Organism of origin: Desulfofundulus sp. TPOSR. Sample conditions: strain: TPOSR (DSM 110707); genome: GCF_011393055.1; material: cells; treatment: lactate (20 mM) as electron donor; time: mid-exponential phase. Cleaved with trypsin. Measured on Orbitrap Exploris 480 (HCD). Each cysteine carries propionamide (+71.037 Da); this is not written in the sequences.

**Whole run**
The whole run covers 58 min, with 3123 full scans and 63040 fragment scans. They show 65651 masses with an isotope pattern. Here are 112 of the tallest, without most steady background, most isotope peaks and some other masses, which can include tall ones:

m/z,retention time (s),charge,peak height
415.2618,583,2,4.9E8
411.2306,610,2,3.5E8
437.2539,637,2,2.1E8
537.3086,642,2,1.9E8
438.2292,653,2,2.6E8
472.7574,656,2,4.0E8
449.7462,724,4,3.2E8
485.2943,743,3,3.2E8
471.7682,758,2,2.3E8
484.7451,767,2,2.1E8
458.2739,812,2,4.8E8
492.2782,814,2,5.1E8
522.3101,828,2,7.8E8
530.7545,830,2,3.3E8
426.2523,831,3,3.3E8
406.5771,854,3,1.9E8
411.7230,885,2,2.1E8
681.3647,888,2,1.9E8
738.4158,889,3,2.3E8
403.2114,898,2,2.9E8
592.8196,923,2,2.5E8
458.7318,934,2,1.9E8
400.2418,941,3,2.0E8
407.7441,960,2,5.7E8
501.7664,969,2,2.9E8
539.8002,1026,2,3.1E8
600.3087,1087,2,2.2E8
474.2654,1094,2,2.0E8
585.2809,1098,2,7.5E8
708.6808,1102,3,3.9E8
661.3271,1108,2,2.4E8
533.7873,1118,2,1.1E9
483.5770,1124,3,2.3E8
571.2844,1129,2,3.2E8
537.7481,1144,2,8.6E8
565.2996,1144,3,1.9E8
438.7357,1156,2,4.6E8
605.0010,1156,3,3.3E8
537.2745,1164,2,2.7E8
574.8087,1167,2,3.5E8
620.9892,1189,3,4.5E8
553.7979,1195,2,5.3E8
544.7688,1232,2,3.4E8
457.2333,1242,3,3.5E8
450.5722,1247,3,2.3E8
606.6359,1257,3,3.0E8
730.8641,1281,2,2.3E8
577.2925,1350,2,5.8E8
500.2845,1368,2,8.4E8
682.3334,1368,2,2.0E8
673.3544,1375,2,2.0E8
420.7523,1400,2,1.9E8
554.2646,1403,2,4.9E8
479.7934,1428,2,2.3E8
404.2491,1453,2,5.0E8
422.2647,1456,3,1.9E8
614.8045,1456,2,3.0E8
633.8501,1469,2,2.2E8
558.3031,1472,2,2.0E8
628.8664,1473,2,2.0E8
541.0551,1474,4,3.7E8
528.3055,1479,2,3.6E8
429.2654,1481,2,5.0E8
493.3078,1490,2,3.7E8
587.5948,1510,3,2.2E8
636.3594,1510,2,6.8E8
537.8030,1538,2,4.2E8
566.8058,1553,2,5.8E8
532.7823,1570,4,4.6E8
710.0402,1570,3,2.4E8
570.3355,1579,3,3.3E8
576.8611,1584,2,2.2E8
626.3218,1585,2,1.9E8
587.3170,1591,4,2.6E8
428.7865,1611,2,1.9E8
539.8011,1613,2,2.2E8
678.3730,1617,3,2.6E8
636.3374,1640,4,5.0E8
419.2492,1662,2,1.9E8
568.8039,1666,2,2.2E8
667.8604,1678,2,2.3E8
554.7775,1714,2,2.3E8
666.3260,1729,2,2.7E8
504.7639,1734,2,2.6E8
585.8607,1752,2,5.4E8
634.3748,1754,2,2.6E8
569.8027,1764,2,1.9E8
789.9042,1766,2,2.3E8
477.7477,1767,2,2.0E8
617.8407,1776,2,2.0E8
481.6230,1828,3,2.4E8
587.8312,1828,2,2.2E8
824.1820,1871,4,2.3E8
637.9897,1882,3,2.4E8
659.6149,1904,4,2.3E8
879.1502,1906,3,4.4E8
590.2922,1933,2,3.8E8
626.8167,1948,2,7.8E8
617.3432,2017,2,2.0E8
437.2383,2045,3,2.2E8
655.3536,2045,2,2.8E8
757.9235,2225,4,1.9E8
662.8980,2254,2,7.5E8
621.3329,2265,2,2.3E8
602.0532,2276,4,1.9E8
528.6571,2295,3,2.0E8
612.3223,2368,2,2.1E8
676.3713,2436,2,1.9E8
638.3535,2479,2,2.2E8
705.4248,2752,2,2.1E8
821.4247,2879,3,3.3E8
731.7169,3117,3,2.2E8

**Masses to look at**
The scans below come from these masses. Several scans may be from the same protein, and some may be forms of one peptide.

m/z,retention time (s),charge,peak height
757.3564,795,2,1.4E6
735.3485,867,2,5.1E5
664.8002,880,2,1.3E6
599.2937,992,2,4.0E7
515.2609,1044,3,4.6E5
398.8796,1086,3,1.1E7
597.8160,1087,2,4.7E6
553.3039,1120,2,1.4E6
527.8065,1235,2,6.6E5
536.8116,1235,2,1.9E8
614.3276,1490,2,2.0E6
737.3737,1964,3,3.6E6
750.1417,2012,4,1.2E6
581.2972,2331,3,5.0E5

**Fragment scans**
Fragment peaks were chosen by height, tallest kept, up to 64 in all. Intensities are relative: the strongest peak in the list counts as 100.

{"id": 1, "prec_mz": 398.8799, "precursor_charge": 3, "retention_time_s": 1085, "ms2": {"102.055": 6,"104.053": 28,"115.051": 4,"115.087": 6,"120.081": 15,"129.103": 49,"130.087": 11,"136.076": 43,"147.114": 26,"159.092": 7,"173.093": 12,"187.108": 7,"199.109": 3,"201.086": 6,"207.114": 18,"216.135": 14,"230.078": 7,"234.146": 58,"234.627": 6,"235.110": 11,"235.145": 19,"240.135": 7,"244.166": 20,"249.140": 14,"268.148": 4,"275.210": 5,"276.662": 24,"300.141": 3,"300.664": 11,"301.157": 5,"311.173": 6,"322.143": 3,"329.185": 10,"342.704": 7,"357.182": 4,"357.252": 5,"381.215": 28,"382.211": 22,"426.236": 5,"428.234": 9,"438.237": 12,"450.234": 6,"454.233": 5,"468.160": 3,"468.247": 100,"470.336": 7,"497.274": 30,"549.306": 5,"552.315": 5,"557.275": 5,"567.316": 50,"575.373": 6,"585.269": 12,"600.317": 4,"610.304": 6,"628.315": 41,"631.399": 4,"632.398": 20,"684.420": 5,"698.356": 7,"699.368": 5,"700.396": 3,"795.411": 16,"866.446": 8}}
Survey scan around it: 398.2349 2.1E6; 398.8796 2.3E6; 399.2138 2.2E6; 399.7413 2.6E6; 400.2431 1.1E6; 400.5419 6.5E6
Shortlist:
* AEKAPMVSFSK (0.99)
Protein: Uncharacterized protein (SAMN02745219_02948, A0A1M6KQQ0, Desulfofundulus thermosubterraneus)
Explained peaks: 102.055 -> immonium E; 104.053 -> immonium M; 120.081 -> immonium F; 129.103 -> y1-H2O; 130.087 -> y1-NH3; 147.114 -> y1; 173.093 -> a2; 187.108 -> internal VS; 201.086 -> b2; 207.114 -> internal SF-CO; 216.135 -> y2-H2O; 234.146 -> y2; 234.627 -> y4 2+; 235.110 -> internal SF; 240.135 -> b5-H2O 2+; 249.140 -> b5 2+; 300.141 -> internal APM; 311.173 -> b3-H2O; 322.143 -> internal SFS; 329.185 -> b3; 381.215 -> y3; 382.211 -> b4-H2O; 426.236 -> internal EKAP; 428.234 -> internal KAPM; 450.234 -> y4-H2O; 468.247 -> y4; 497.274 -> b5; 549.306 -> y5-H2O; 567.316 -> y5; 600.317 -> a6; 610.304 -> b6-H2O; 628.315 -> b6; 698.356 -> y6; 795.411 -> y7; 866.446 -> y8

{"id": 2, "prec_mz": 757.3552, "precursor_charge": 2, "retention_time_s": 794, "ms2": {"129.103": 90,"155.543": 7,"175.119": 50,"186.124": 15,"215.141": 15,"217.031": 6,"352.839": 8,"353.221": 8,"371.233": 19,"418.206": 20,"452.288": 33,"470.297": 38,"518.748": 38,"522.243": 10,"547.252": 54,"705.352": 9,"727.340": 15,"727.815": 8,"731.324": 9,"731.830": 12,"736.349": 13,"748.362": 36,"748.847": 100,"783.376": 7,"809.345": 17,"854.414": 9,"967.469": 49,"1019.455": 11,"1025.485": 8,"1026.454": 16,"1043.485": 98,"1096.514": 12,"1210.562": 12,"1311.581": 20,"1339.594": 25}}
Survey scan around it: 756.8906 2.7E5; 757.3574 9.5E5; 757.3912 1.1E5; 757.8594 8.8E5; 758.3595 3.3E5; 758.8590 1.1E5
Shortlist:
* GKYEARFDENER (0.90)
Protein: Uncharacterized protein (SAMN02745219_02948, A0A1M6KQQ0, Desulfofundulus thermosubterraneus)
Explained peaks: 175.119 -> y1; 186.124 -> b2; 418.206 -> y3; 518.748 -> y8 2+; 547.252 -> y4; 748.362 -> p-H2O 2+; 748.847 -> p-NH3 2+; 809.345 -> y6; 967.469 -> b8; 1019.455 -> y8-NH3; 1096.514 -> b9; 1210.562 -> b10; 1311.581 -> y10-NH3; 1339.594 -> b11

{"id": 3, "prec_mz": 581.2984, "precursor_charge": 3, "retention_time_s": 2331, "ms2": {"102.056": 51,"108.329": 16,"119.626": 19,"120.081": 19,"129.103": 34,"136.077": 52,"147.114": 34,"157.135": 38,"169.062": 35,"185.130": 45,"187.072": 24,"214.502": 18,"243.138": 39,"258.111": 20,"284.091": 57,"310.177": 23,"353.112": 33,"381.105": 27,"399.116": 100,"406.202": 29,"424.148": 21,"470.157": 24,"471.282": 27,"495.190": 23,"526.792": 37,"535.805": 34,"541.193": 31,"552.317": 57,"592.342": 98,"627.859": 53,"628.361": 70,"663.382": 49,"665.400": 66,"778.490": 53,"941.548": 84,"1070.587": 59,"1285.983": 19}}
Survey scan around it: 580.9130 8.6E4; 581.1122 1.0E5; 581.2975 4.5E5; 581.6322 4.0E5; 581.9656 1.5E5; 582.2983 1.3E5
Shortlist:
* EGDDAALEYLINKYK (0.99)
Protein: RNA polymerase, sigma 30 subunit, SigH (SAMN02745219_01614, A0A1M6G3L6, Desulfofundulus thermosubterraneus)
Explained peaks: 102.056 -> a1; 129.103 -> y1-H2O; 136.077 -> immonium Y; 147.114 -> y1; 157.135 -> internal AL-CO; 169.062 -> b2-H2O; 185.130 -> internal AL; 187.072 -> b2; 258.111 -> internal DAA; 284.091 -> b3-H2O; 310.177 -> y2; 399.116 -> b4-H2O; 406.202 -> internal LEY; 470.157 -> b5-H2O; 471.282 -> y7 2+; 526.792 -> y8-H2O 2+; 535.805 -> y8 2+; 541.193 -> b6-H2O; 552.317 -> y4; 592.342 -> y9 2+; 627.859 -> y10 2+; 628.361 -> y10 2+ 13C; 663.382 -> y11 2+; 665.400 -> y5; 778.490 -> y6; 941.548 -> y7; 1070.587 -> y8

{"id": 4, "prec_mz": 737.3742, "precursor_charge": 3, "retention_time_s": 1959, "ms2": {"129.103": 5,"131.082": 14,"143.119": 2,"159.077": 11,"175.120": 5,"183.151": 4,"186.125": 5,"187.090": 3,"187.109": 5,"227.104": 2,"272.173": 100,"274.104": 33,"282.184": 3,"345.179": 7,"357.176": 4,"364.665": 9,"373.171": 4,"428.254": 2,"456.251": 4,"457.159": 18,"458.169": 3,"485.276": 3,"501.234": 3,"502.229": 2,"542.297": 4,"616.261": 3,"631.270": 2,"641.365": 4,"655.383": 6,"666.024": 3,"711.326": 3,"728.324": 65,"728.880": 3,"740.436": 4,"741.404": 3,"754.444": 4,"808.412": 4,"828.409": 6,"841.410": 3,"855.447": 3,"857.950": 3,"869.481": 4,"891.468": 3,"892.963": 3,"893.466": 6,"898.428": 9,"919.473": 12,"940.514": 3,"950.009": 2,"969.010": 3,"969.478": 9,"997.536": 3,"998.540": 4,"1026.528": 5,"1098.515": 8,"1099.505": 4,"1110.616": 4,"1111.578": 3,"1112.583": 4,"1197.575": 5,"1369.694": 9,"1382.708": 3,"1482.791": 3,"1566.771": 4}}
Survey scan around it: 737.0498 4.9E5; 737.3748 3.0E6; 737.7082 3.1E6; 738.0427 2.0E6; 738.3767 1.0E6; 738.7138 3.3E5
Shortlist:
* SADVGADLVGKVEAGIPEDDPR (0.99)
Protein: K(+)-insensitive pyrophosphate-energized proton pump (hppA, A0A1M6C5N9, Desulfofundulus thermosubterraneus)
Explained peaks: 131.082 -> a2; 159.077 -> b2; 175.120 -> y1; 186.125 -> internal GK; 227.104 -> internal PE; 272.173 -> y2; 274.104 -> b3; 345.179 -> a4; 357.176 -> internal GADL; 364.665 -> y6 2+; 373.171 -> b4; 428.254 -> internal KVEA; 457.159 -> internal PEDD; 501.234 -> b6; 502.229 -> y4; 616.261 -> b7; 631.270 -> y5; 711.326 -> b8-H2O; 728.324 -> y6; 828.409 -> b9; 841.410 -> y7; 855.447 -> y16 2+; 898.428 -> y8; 919.473 -> y18 2+; 969.010 -> y19 2+; 969.478 -> y9; 1026.528 -> y20 2+; 1098.515 -> y10; 1197.575 -> y11; 1369.694 -> b15; 1382.708 -> y13; 1482.791 -> b16

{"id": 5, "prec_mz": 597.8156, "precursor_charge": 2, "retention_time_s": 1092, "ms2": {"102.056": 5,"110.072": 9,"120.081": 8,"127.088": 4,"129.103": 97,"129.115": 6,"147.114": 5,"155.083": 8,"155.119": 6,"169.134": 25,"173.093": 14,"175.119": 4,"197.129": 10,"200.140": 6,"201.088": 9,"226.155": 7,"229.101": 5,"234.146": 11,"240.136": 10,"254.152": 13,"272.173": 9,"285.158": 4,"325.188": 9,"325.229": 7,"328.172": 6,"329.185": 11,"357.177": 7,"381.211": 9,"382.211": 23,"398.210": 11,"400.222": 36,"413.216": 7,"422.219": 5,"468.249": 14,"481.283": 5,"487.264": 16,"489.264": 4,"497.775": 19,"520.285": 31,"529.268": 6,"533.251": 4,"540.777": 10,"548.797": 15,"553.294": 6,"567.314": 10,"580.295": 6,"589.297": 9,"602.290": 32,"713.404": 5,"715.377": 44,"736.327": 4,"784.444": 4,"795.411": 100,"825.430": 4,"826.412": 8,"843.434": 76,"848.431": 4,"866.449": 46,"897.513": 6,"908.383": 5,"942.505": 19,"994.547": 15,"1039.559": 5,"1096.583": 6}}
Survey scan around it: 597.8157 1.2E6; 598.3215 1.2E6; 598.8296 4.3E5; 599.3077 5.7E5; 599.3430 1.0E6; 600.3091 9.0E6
Same neutral mass as scan 1, at another charge and at about the same time. Shared peaks include that scan's b3, y1, y2, y3, y4, y5, y7 and y8.
Shortlist:
* AEKAPMVSFSK (0.99)
Protein: Uncharacterized protein (SAMN02745219_02948, A0A1M6KQQ0, Desulfofundulus thermosubterraneus)
Explained peaks: 102.056 -> immonium E; 120.081 -> immonium F; 129.103 -> y1-H2O; 147.114 -> y1; 173.093 -> a2; 201.088 -> b2; 234.146 -> y2; 240.136 -> b5-H2O 2+; 328.172 -> internal PMV; 329.185 -> b3; 381.211 -> y3; 382.211 -> b4-H2O; 398.210 -> y7 2+; 400.222 -> b4; 468.249 -> y4; 489.264 -> y9-NH3 2+; 497.775 -> y9 2+; 553.294 -> y10-H2O 2+; 567.314 -> y5; 589.297 -> p-NH3 2+; 795.411 -> y7; 848.431 -> y8-H2O; 866.449 -> y8; 994.547 -> y9

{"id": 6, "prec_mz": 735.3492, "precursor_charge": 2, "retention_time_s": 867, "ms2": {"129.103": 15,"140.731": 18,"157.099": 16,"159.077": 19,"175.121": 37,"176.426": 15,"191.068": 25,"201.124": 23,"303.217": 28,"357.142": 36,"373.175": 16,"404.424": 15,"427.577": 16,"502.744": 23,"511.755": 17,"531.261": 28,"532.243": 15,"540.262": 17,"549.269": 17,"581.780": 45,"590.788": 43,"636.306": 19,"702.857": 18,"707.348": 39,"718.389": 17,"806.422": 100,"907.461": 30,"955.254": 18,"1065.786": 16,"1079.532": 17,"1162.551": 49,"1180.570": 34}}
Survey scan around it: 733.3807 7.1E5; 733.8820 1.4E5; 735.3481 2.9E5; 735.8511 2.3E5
Shortlist:
* GTPTHAAAVTGDTVGD (0.99)
Protein: K(+)-insensitive pyrophosphate-energized proton pump (hppA, A0A1M6C5N9, Desulfofundulus thermosubterraneus)
Explained peaks: 129.103 -> internal VG-CO; 157.099 -> internal VG; 159.077 -> b2; 191.068 -> y2; 201.124 -> internal VT; 373.175 -> y4-H2O; 531.261 -> b12-H2O 2+; 540.262 -> b12 2+; 581.780 -> b13-H2O 2+; 590.788 -> b13 2+; 636.306 -> b7; 707.348 -> b8; 806.422 -> b9; 907.461 -> b10; 1079.532 -> b12; 1162.551 -> b13-H2O; 1180.570 -> b13

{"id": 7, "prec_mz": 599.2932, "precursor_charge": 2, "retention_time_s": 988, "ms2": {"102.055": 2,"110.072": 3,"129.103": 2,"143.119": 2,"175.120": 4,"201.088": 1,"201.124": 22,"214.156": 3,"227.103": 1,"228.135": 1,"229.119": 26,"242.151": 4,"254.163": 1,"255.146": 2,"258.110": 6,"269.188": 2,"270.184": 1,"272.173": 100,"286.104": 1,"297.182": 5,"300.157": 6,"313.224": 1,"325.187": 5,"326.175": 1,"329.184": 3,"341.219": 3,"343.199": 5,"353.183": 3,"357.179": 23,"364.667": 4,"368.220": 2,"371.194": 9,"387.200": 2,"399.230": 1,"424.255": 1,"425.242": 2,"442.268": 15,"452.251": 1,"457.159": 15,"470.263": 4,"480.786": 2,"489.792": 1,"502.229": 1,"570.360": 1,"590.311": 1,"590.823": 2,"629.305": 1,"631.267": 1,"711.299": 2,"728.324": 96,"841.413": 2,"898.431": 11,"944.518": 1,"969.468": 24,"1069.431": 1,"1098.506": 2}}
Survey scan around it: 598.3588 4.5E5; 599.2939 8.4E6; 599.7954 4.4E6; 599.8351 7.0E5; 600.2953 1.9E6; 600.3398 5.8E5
Against scan 4, this peptide measures about 1012.53 Da lighter. Recurring here: that scan's y4, y5, y6, y6 2+, y7, y8, y9 and y10. Moved by the same mass: scan 4's b16 to 470.263 (b5 here).
Shortlist:
* VEAGIPEDDPR (0.99)
Protein: K(+)-insensitive pyrophosphate-energized proton pump (hppA, A0A1M6C5N9, Desulfofundulus thermosubterraneus)
Explained peaks: 102.055 -> immonium E; 175.120 -> y1; 201.088 -> internal EA; 201.124 -> a2; 227.103 -> internal PE; 229.119 -> b2; 242.151 -> internal AGI; 254.163 -> y2-H2O; 255.146 -> y2-NH3; 258.110 -> internal EAG; 272.173 -> y2; 300.157 -> b3; 329.184 -> a4; 357.179 -> b4; 364.667 -> y6 2+; 371.194 -> internal EAGI; 387.200 -> y3; 442.268 -> a5; 452.251 -> b5-H2O; 457.159 -> internal PEDD; 470.263 -> b5; 502.229 -> y4; 631.267 -> y5; 711.299 -> y6-NH3; 728.324 -> y6; 841.413 -> y7; 898.431 -> y8; 969.468 -> y9; 1098.506 -> y10

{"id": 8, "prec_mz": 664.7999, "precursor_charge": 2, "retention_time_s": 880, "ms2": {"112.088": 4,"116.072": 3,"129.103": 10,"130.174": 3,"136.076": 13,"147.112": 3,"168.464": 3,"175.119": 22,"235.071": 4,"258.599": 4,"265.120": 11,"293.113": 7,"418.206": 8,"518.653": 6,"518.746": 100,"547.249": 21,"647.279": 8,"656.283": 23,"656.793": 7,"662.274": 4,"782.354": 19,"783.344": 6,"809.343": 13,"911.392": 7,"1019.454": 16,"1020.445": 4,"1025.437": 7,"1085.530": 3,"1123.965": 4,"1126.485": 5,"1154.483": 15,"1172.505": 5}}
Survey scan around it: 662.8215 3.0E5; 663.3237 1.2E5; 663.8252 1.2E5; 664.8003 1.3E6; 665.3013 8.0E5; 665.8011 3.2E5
Relative to scan 2, this peptide measures about 185.11 Da lighter. Shared peaks include scan 2's y1, y3, y4, y6 and y8 2+. Moved by the same mass: that scan's b8 to 782.354 (b6 here), b9 to 911.392 (b7 here), b10 to 1025.437 (b8 here), b11 to 1154.483 (b9 here).
Shortlist:
* YEARFDENER (0.99)
Protein: Uncharacterized protein (SAMN02745219_02948, A0A1M6KQQ0, Desulfofundulus thermosubterraneus)
Explained peaks: 112.088 -> immonium R-NH3; 136.076 -> immonium Y; 175.119 -> y1; 265.120 -> a2; 293.113 -> b2; 418.206 -> y3; 518.746 -> y8 2+; 547.249 -> y4; 656.283 -> p-NH3 2+; 662.274 -> y5; 782.354 -> b6; 809.343 -> y6; 911.392 -> b7; 1019.454 -> y8-NH3; 1025.437 -> b8; 1126.485 -> a9; 1154.483 -> b9

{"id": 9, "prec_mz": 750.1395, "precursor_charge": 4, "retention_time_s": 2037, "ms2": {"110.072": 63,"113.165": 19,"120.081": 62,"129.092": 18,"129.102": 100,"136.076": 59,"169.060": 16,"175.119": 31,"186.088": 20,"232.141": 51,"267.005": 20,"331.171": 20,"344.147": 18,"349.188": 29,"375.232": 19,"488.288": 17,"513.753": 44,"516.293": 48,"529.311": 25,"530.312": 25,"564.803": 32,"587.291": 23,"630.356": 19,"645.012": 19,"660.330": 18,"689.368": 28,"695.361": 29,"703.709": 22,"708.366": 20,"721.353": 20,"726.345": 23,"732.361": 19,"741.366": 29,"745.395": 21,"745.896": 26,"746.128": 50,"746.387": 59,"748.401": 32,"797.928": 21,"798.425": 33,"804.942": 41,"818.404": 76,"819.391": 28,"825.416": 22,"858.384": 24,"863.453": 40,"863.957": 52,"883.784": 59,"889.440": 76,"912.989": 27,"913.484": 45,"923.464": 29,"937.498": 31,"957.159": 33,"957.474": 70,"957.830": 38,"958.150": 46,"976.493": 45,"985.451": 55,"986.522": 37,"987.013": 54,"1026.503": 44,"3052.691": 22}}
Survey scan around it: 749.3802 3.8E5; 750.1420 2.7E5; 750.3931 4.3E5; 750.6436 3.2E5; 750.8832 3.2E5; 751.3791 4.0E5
Shortlist:
* KGYPISGLDRVPPDVMVFHAGTALEDGR (0.90)
Protein: Phosphoribosylamine--glycine ligase (purD, A0A1M6IV04, Desulfofundulus thermosubterraneus)
Explained peaks: 110.072 -> immonium H; 120.081 -> immonium F; 136.076 -> immonium Y; 175.119 -> y1; 232.141 -> y2; 331.171 -> b3-H2O; 349.188 -> b3; 513.753 -> y10 2+; 587.291 -> y11 2+; 660.330 -> y6; 703.709 -> b19 3+; 746.387 -> b21 3+; 748.401 -> b14 2+; 797.928 -> b15 2+; 798.425 -> b15 2+ 13C; 818.404 -> y8; 863.453 -> b16 2+; 863.957 -> b16 2+ 13C; 883.784 -> y25 3+; 889.440 -> y9; 912.989 -> b17 2+; 913.484 -> b9-H2O; 957.159 -> y27 3+; 986.522 -> b18 2+; 1026.503 -> y10

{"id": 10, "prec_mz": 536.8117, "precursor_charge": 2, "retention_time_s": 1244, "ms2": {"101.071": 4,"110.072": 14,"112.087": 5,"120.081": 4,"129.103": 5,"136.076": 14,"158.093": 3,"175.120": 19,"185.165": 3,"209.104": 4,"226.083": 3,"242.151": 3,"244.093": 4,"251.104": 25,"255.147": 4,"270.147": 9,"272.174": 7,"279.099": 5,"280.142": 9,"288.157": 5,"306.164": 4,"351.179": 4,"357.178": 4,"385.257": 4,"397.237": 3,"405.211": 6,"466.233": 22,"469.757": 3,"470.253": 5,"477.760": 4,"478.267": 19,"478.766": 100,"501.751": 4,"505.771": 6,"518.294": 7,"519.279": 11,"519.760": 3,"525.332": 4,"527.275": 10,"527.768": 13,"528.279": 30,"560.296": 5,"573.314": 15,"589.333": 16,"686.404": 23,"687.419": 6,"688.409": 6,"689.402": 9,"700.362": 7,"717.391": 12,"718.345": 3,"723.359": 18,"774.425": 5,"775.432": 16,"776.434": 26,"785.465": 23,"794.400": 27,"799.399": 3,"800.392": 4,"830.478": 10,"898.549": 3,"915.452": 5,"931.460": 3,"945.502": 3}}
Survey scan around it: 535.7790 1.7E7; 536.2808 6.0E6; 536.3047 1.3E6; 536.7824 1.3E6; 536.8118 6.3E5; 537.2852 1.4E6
Shortlist:
* SSIVLNNVAR (0.99)
Protein: Uncharacterized protein (SAMN02745219_02948, A0A1M6KQQ0, Desulfofundulus thermosubterraneus)
Explained peaks: 112.087 -> immonium R-NH3; 158.093 -> y1-NH3; 175.120 -> y1; 270.147 -> b3-H2O; 288.157 -> b3; 573.314 -> y5; 785.465 -> y7; 898.549 -> y8

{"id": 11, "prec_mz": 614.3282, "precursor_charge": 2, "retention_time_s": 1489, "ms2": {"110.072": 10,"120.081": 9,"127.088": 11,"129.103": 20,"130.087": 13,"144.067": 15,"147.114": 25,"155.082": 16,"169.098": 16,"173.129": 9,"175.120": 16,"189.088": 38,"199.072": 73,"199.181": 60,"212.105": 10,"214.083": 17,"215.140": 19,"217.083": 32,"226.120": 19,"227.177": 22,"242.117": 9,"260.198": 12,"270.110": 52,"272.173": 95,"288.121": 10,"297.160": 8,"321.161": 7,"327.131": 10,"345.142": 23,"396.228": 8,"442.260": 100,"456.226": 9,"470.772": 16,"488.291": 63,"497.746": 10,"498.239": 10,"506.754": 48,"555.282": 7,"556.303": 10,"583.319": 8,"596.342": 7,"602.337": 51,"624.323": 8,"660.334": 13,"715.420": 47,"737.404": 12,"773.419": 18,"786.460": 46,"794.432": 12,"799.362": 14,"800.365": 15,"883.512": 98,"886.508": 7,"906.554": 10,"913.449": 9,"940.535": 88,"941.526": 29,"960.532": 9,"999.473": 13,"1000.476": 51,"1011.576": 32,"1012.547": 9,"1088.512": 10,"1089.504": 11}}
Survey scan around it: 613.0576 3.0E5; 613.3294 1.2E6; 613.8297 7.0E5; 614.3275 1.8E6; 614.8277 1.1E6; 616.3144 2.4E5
Shortlist:
* DTAGPAINPMIK (0.99)
Protein: K(+)-insensitive pyrophosphate-energized proton pump (hppA, A0A1M6C5N9, Desulfofundulus thermosubterraneus)
Explained peaks: 127.088 -> internal GP-CO; 129.103 -> y1-H2O; 130.087 -> y1-NH3; 147.114 -> y1; 155.082 -> internal GP; 169.098 -> internal PA; 189.088 -> a2; 199.072 -> b2-H2O; 212.105 -> internal NP; 217.083 -> b2; 226.120 -> internal AGP; 260.198 -> y2; 270.110 -> b3-H2O; 288.121 -> b3; 297.160 -> internal AGPA; 327.131 -> b4-H2O; 345.142 -> b4; 396.228 -> internal PAIN; 442.260 -> y8 2+; 470.772 -> y9 2+; 488.291 -> y4; 602.337 -> y5; 624.323 -> internal PAINPM; 715.420 -> y6; 786.460 -> y7; 883.512 -> y8; 940.535 -> y9; 1011.576 -> y10

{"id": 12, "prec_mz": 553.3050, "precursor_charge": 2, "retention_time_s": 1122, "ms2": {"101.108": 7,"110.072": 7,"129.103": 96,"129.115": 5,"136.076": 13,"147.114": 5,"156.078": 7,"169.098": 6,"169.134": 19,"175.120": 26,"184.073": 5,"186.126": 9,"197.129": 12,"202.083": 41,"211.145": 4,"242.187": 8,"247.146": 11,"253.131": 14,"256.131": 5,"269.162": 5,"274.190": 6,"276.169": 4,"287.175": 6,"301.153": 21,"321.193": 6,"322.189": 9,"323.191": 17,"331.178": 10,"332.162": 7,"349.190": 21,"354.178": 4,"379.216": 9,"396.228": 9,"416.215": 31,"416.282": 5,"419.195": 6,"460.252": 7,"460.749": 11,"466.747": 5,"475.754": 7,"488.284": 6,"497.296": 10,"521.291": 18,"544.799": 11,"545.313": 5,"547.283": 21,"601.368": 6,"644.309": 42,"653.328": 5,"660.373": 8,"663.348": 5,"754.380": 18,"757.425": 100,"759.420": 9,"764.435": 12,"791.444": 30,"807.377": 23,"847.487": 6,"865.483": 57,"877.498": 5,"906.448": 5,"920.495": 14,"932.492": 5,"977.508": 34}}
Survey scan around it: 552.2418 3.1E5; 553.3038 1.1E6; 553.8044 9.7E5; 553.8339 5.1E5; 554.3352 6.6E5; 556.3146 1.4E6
Shortlist:
* KGYPISGLDR (0.99)
Protein: Phosphoribosylamine--glycine ligase (purD, A0A1M6IV04, Desulfofundulus thermosubterraneus)
Explained peaks: 101.108 -> a1; 129.115 -> immonium R; 136.076 -> immonium Y; 169.098 -> b2-NH3; 175.120 -> y1; 186.126 -> b2; 321.193 -> a3; 331.178 -> b3-H2O; 332.162 -> b3-NH3; 349.190 -> b3; 379.216 -> y7 2+; 460.252 -> y4; 460.749 -> y8 2+; 544.799 -> p-NH3 2+; 547.283 -> y5; 660.373 -> y6; 757.425 -> y7; 920.495 -> y8; 977.508 -> y9

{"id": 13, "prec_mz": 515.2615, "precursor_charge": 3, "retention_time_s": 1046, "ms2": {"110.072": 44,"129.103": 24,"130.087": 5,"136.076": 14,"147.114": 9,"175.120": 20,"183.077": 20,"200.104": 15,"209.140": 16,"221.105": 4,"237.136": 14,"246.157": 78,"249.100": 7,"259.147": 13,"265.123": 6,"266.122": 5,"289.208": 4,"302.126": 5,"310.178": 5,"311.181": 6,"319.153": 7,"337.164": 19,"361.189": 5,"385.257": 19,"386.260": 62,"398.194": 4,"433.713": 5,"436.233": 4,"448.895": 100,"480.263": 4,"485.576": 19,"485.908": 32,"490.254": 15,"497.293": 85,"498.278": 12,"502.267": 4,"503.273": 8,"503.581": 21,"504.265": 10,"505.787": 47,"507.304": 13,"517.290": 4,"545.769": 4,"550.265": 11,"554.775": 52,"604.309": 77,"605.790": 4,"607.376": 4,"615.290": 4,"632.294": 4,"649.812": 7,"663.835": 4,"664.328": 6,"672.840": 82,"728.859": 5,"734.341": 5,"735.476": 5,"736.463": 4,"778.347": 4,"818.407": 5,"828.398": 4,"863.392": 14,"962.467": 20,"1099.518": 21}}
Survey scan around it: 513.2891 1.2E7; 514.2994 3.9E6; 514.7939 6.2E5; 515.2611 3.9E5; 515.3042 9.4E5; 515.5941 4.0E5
Shortlist:
* AQHVELAYDRDAR (0.99)
Protein: Uncharacterized protein (SAMN02745219_02948, A0A1M6KQQ0, Desulfofundulus thermosubterraneus)
Explained peaks: 110.072 -> immonium H; 136.076 -> immonium Y; 175.120 -> y1; 183.077 -> b2-NH3; 200.104 -> b2; 209.140 -> internal HV-CO; 237.136 -> internal HV; 246.157 -> y2; 259.147 -> y4 2+; 319.153 -> b3-H2O; 337.164 -> b3; 361.189 -> y3; 398.194 -> y6 2+; 433.713 -> y7 2+; 436.233 -> b4; 448.895 -> y11 3+; 490.254 -> y8 2+; 517.290 -> y4; 545.769 -> y9-H2O 2+; 554.775 -> y9 2+; 604.309 -> y10 2+; 615.290 -> y5-NH3; 649.812 -> b11 2+; 663.835 -> y11-H2O 2+; 664.328 -> y11-NH3 2+; 672.840 -> y11 2+; 778.347 -> y6-NH3; 962.467 -> y8-NH3

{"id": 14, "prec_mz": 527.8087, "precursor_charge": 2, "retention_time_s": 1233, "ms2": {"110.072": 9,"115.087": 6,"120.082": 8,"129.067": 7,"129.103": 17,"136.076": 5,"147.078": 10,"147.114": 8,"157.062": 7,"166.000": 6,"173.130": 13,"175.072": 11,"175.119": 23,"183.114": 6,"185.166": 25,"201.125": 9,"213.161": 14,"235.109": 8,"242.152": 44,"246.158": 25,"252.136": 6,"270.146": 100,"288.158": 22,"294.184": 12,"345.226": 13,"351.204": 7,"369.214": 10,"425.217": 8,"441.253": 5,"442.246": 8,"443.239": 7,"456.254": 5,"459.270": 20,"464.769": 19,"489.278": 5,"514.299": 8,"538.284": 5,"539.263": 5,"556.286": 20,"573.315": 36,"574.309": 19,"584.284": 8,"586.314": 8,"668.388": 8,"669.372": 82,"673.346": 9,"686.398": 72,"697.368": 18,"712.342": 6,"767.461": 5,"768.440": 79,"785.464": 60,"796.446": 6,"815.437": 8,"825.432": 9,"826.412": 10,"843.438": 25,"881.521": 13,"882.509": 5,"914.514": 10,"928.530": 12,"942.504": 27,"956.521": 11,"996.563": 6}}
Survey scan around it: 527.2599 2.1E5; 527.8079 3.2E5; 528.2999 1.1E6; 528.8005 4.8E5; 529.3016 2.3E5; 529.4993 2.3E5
Shortlist: not identified

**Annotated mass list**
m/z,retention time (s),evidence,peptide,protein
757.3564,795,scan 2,GKYEARFDENER,Uncharacterized protein (A0A1M6KQQ0)
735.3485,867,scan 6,GTPTHAAAVTGDTVGD,hppA
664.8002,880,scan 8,YEARFDENER,Uncharacterized protein (A0A1M6KQQ0)
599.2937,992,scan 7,VEAGIPEDDPR,hppA
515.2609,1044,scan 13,AQHVELAYDRDAR,Uncharacterized protein (A0A1M6KQQ0)
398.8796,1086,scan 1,AEKAPMVSFSK,Uncharacterized protein (A0A1M6KQQ0)
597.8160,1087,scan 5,AEKAPMVSFSK,Uncharacterized protein (A0A1M6KQQ0)
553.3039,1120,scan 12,KGYPISGLDR,purD
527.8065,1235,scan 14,unlabelled,-
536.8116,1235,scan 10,SSIVLNNVAR,Uncharacterized protein (A0A1M6KQQ0)
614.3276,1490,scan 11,DTAGPAINPMIK,hppA
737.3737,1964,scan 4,SADVGADLVGKVEAGIPEDDPR,hppA
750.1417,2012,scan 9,KGYPISGLDRVPPDVMVFHAGTALEDGR,purD
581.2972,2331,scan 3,EGDDAALEYLINKYK,"RNA polymerase, sigma 30 subunit, SigH (A0A1M6G3L6)"

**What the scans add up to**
- Scans 1, 2, 5, 8, 10 and 13: 5 peptides of Uncharacterized protein (SAMN02745219_02948, A0A1M6KQQ0, Desulfofundulus thermosubterraneus). These scans cover residues 13-33, 38-50 and 84-95 of its 108 residues.
- Scans 4, 6, 7 and 11: 4 peptides of K(+)-insensitive pyrophosphate-energized proton pump (hppA, A0A1M6C5N9, Desulfofundulus thermosubterraneus). These scans cover residues 179-200, 623-638 and 642-653 of its 671 residues.
- Scans 9 and 12: 2 peptides of Phosphoribosylamine--glycine ligase (purD, A0A1M6IV04, Desulfofundulus thermosubterraneus). These scans cover residues 344-371 of its 425 residues.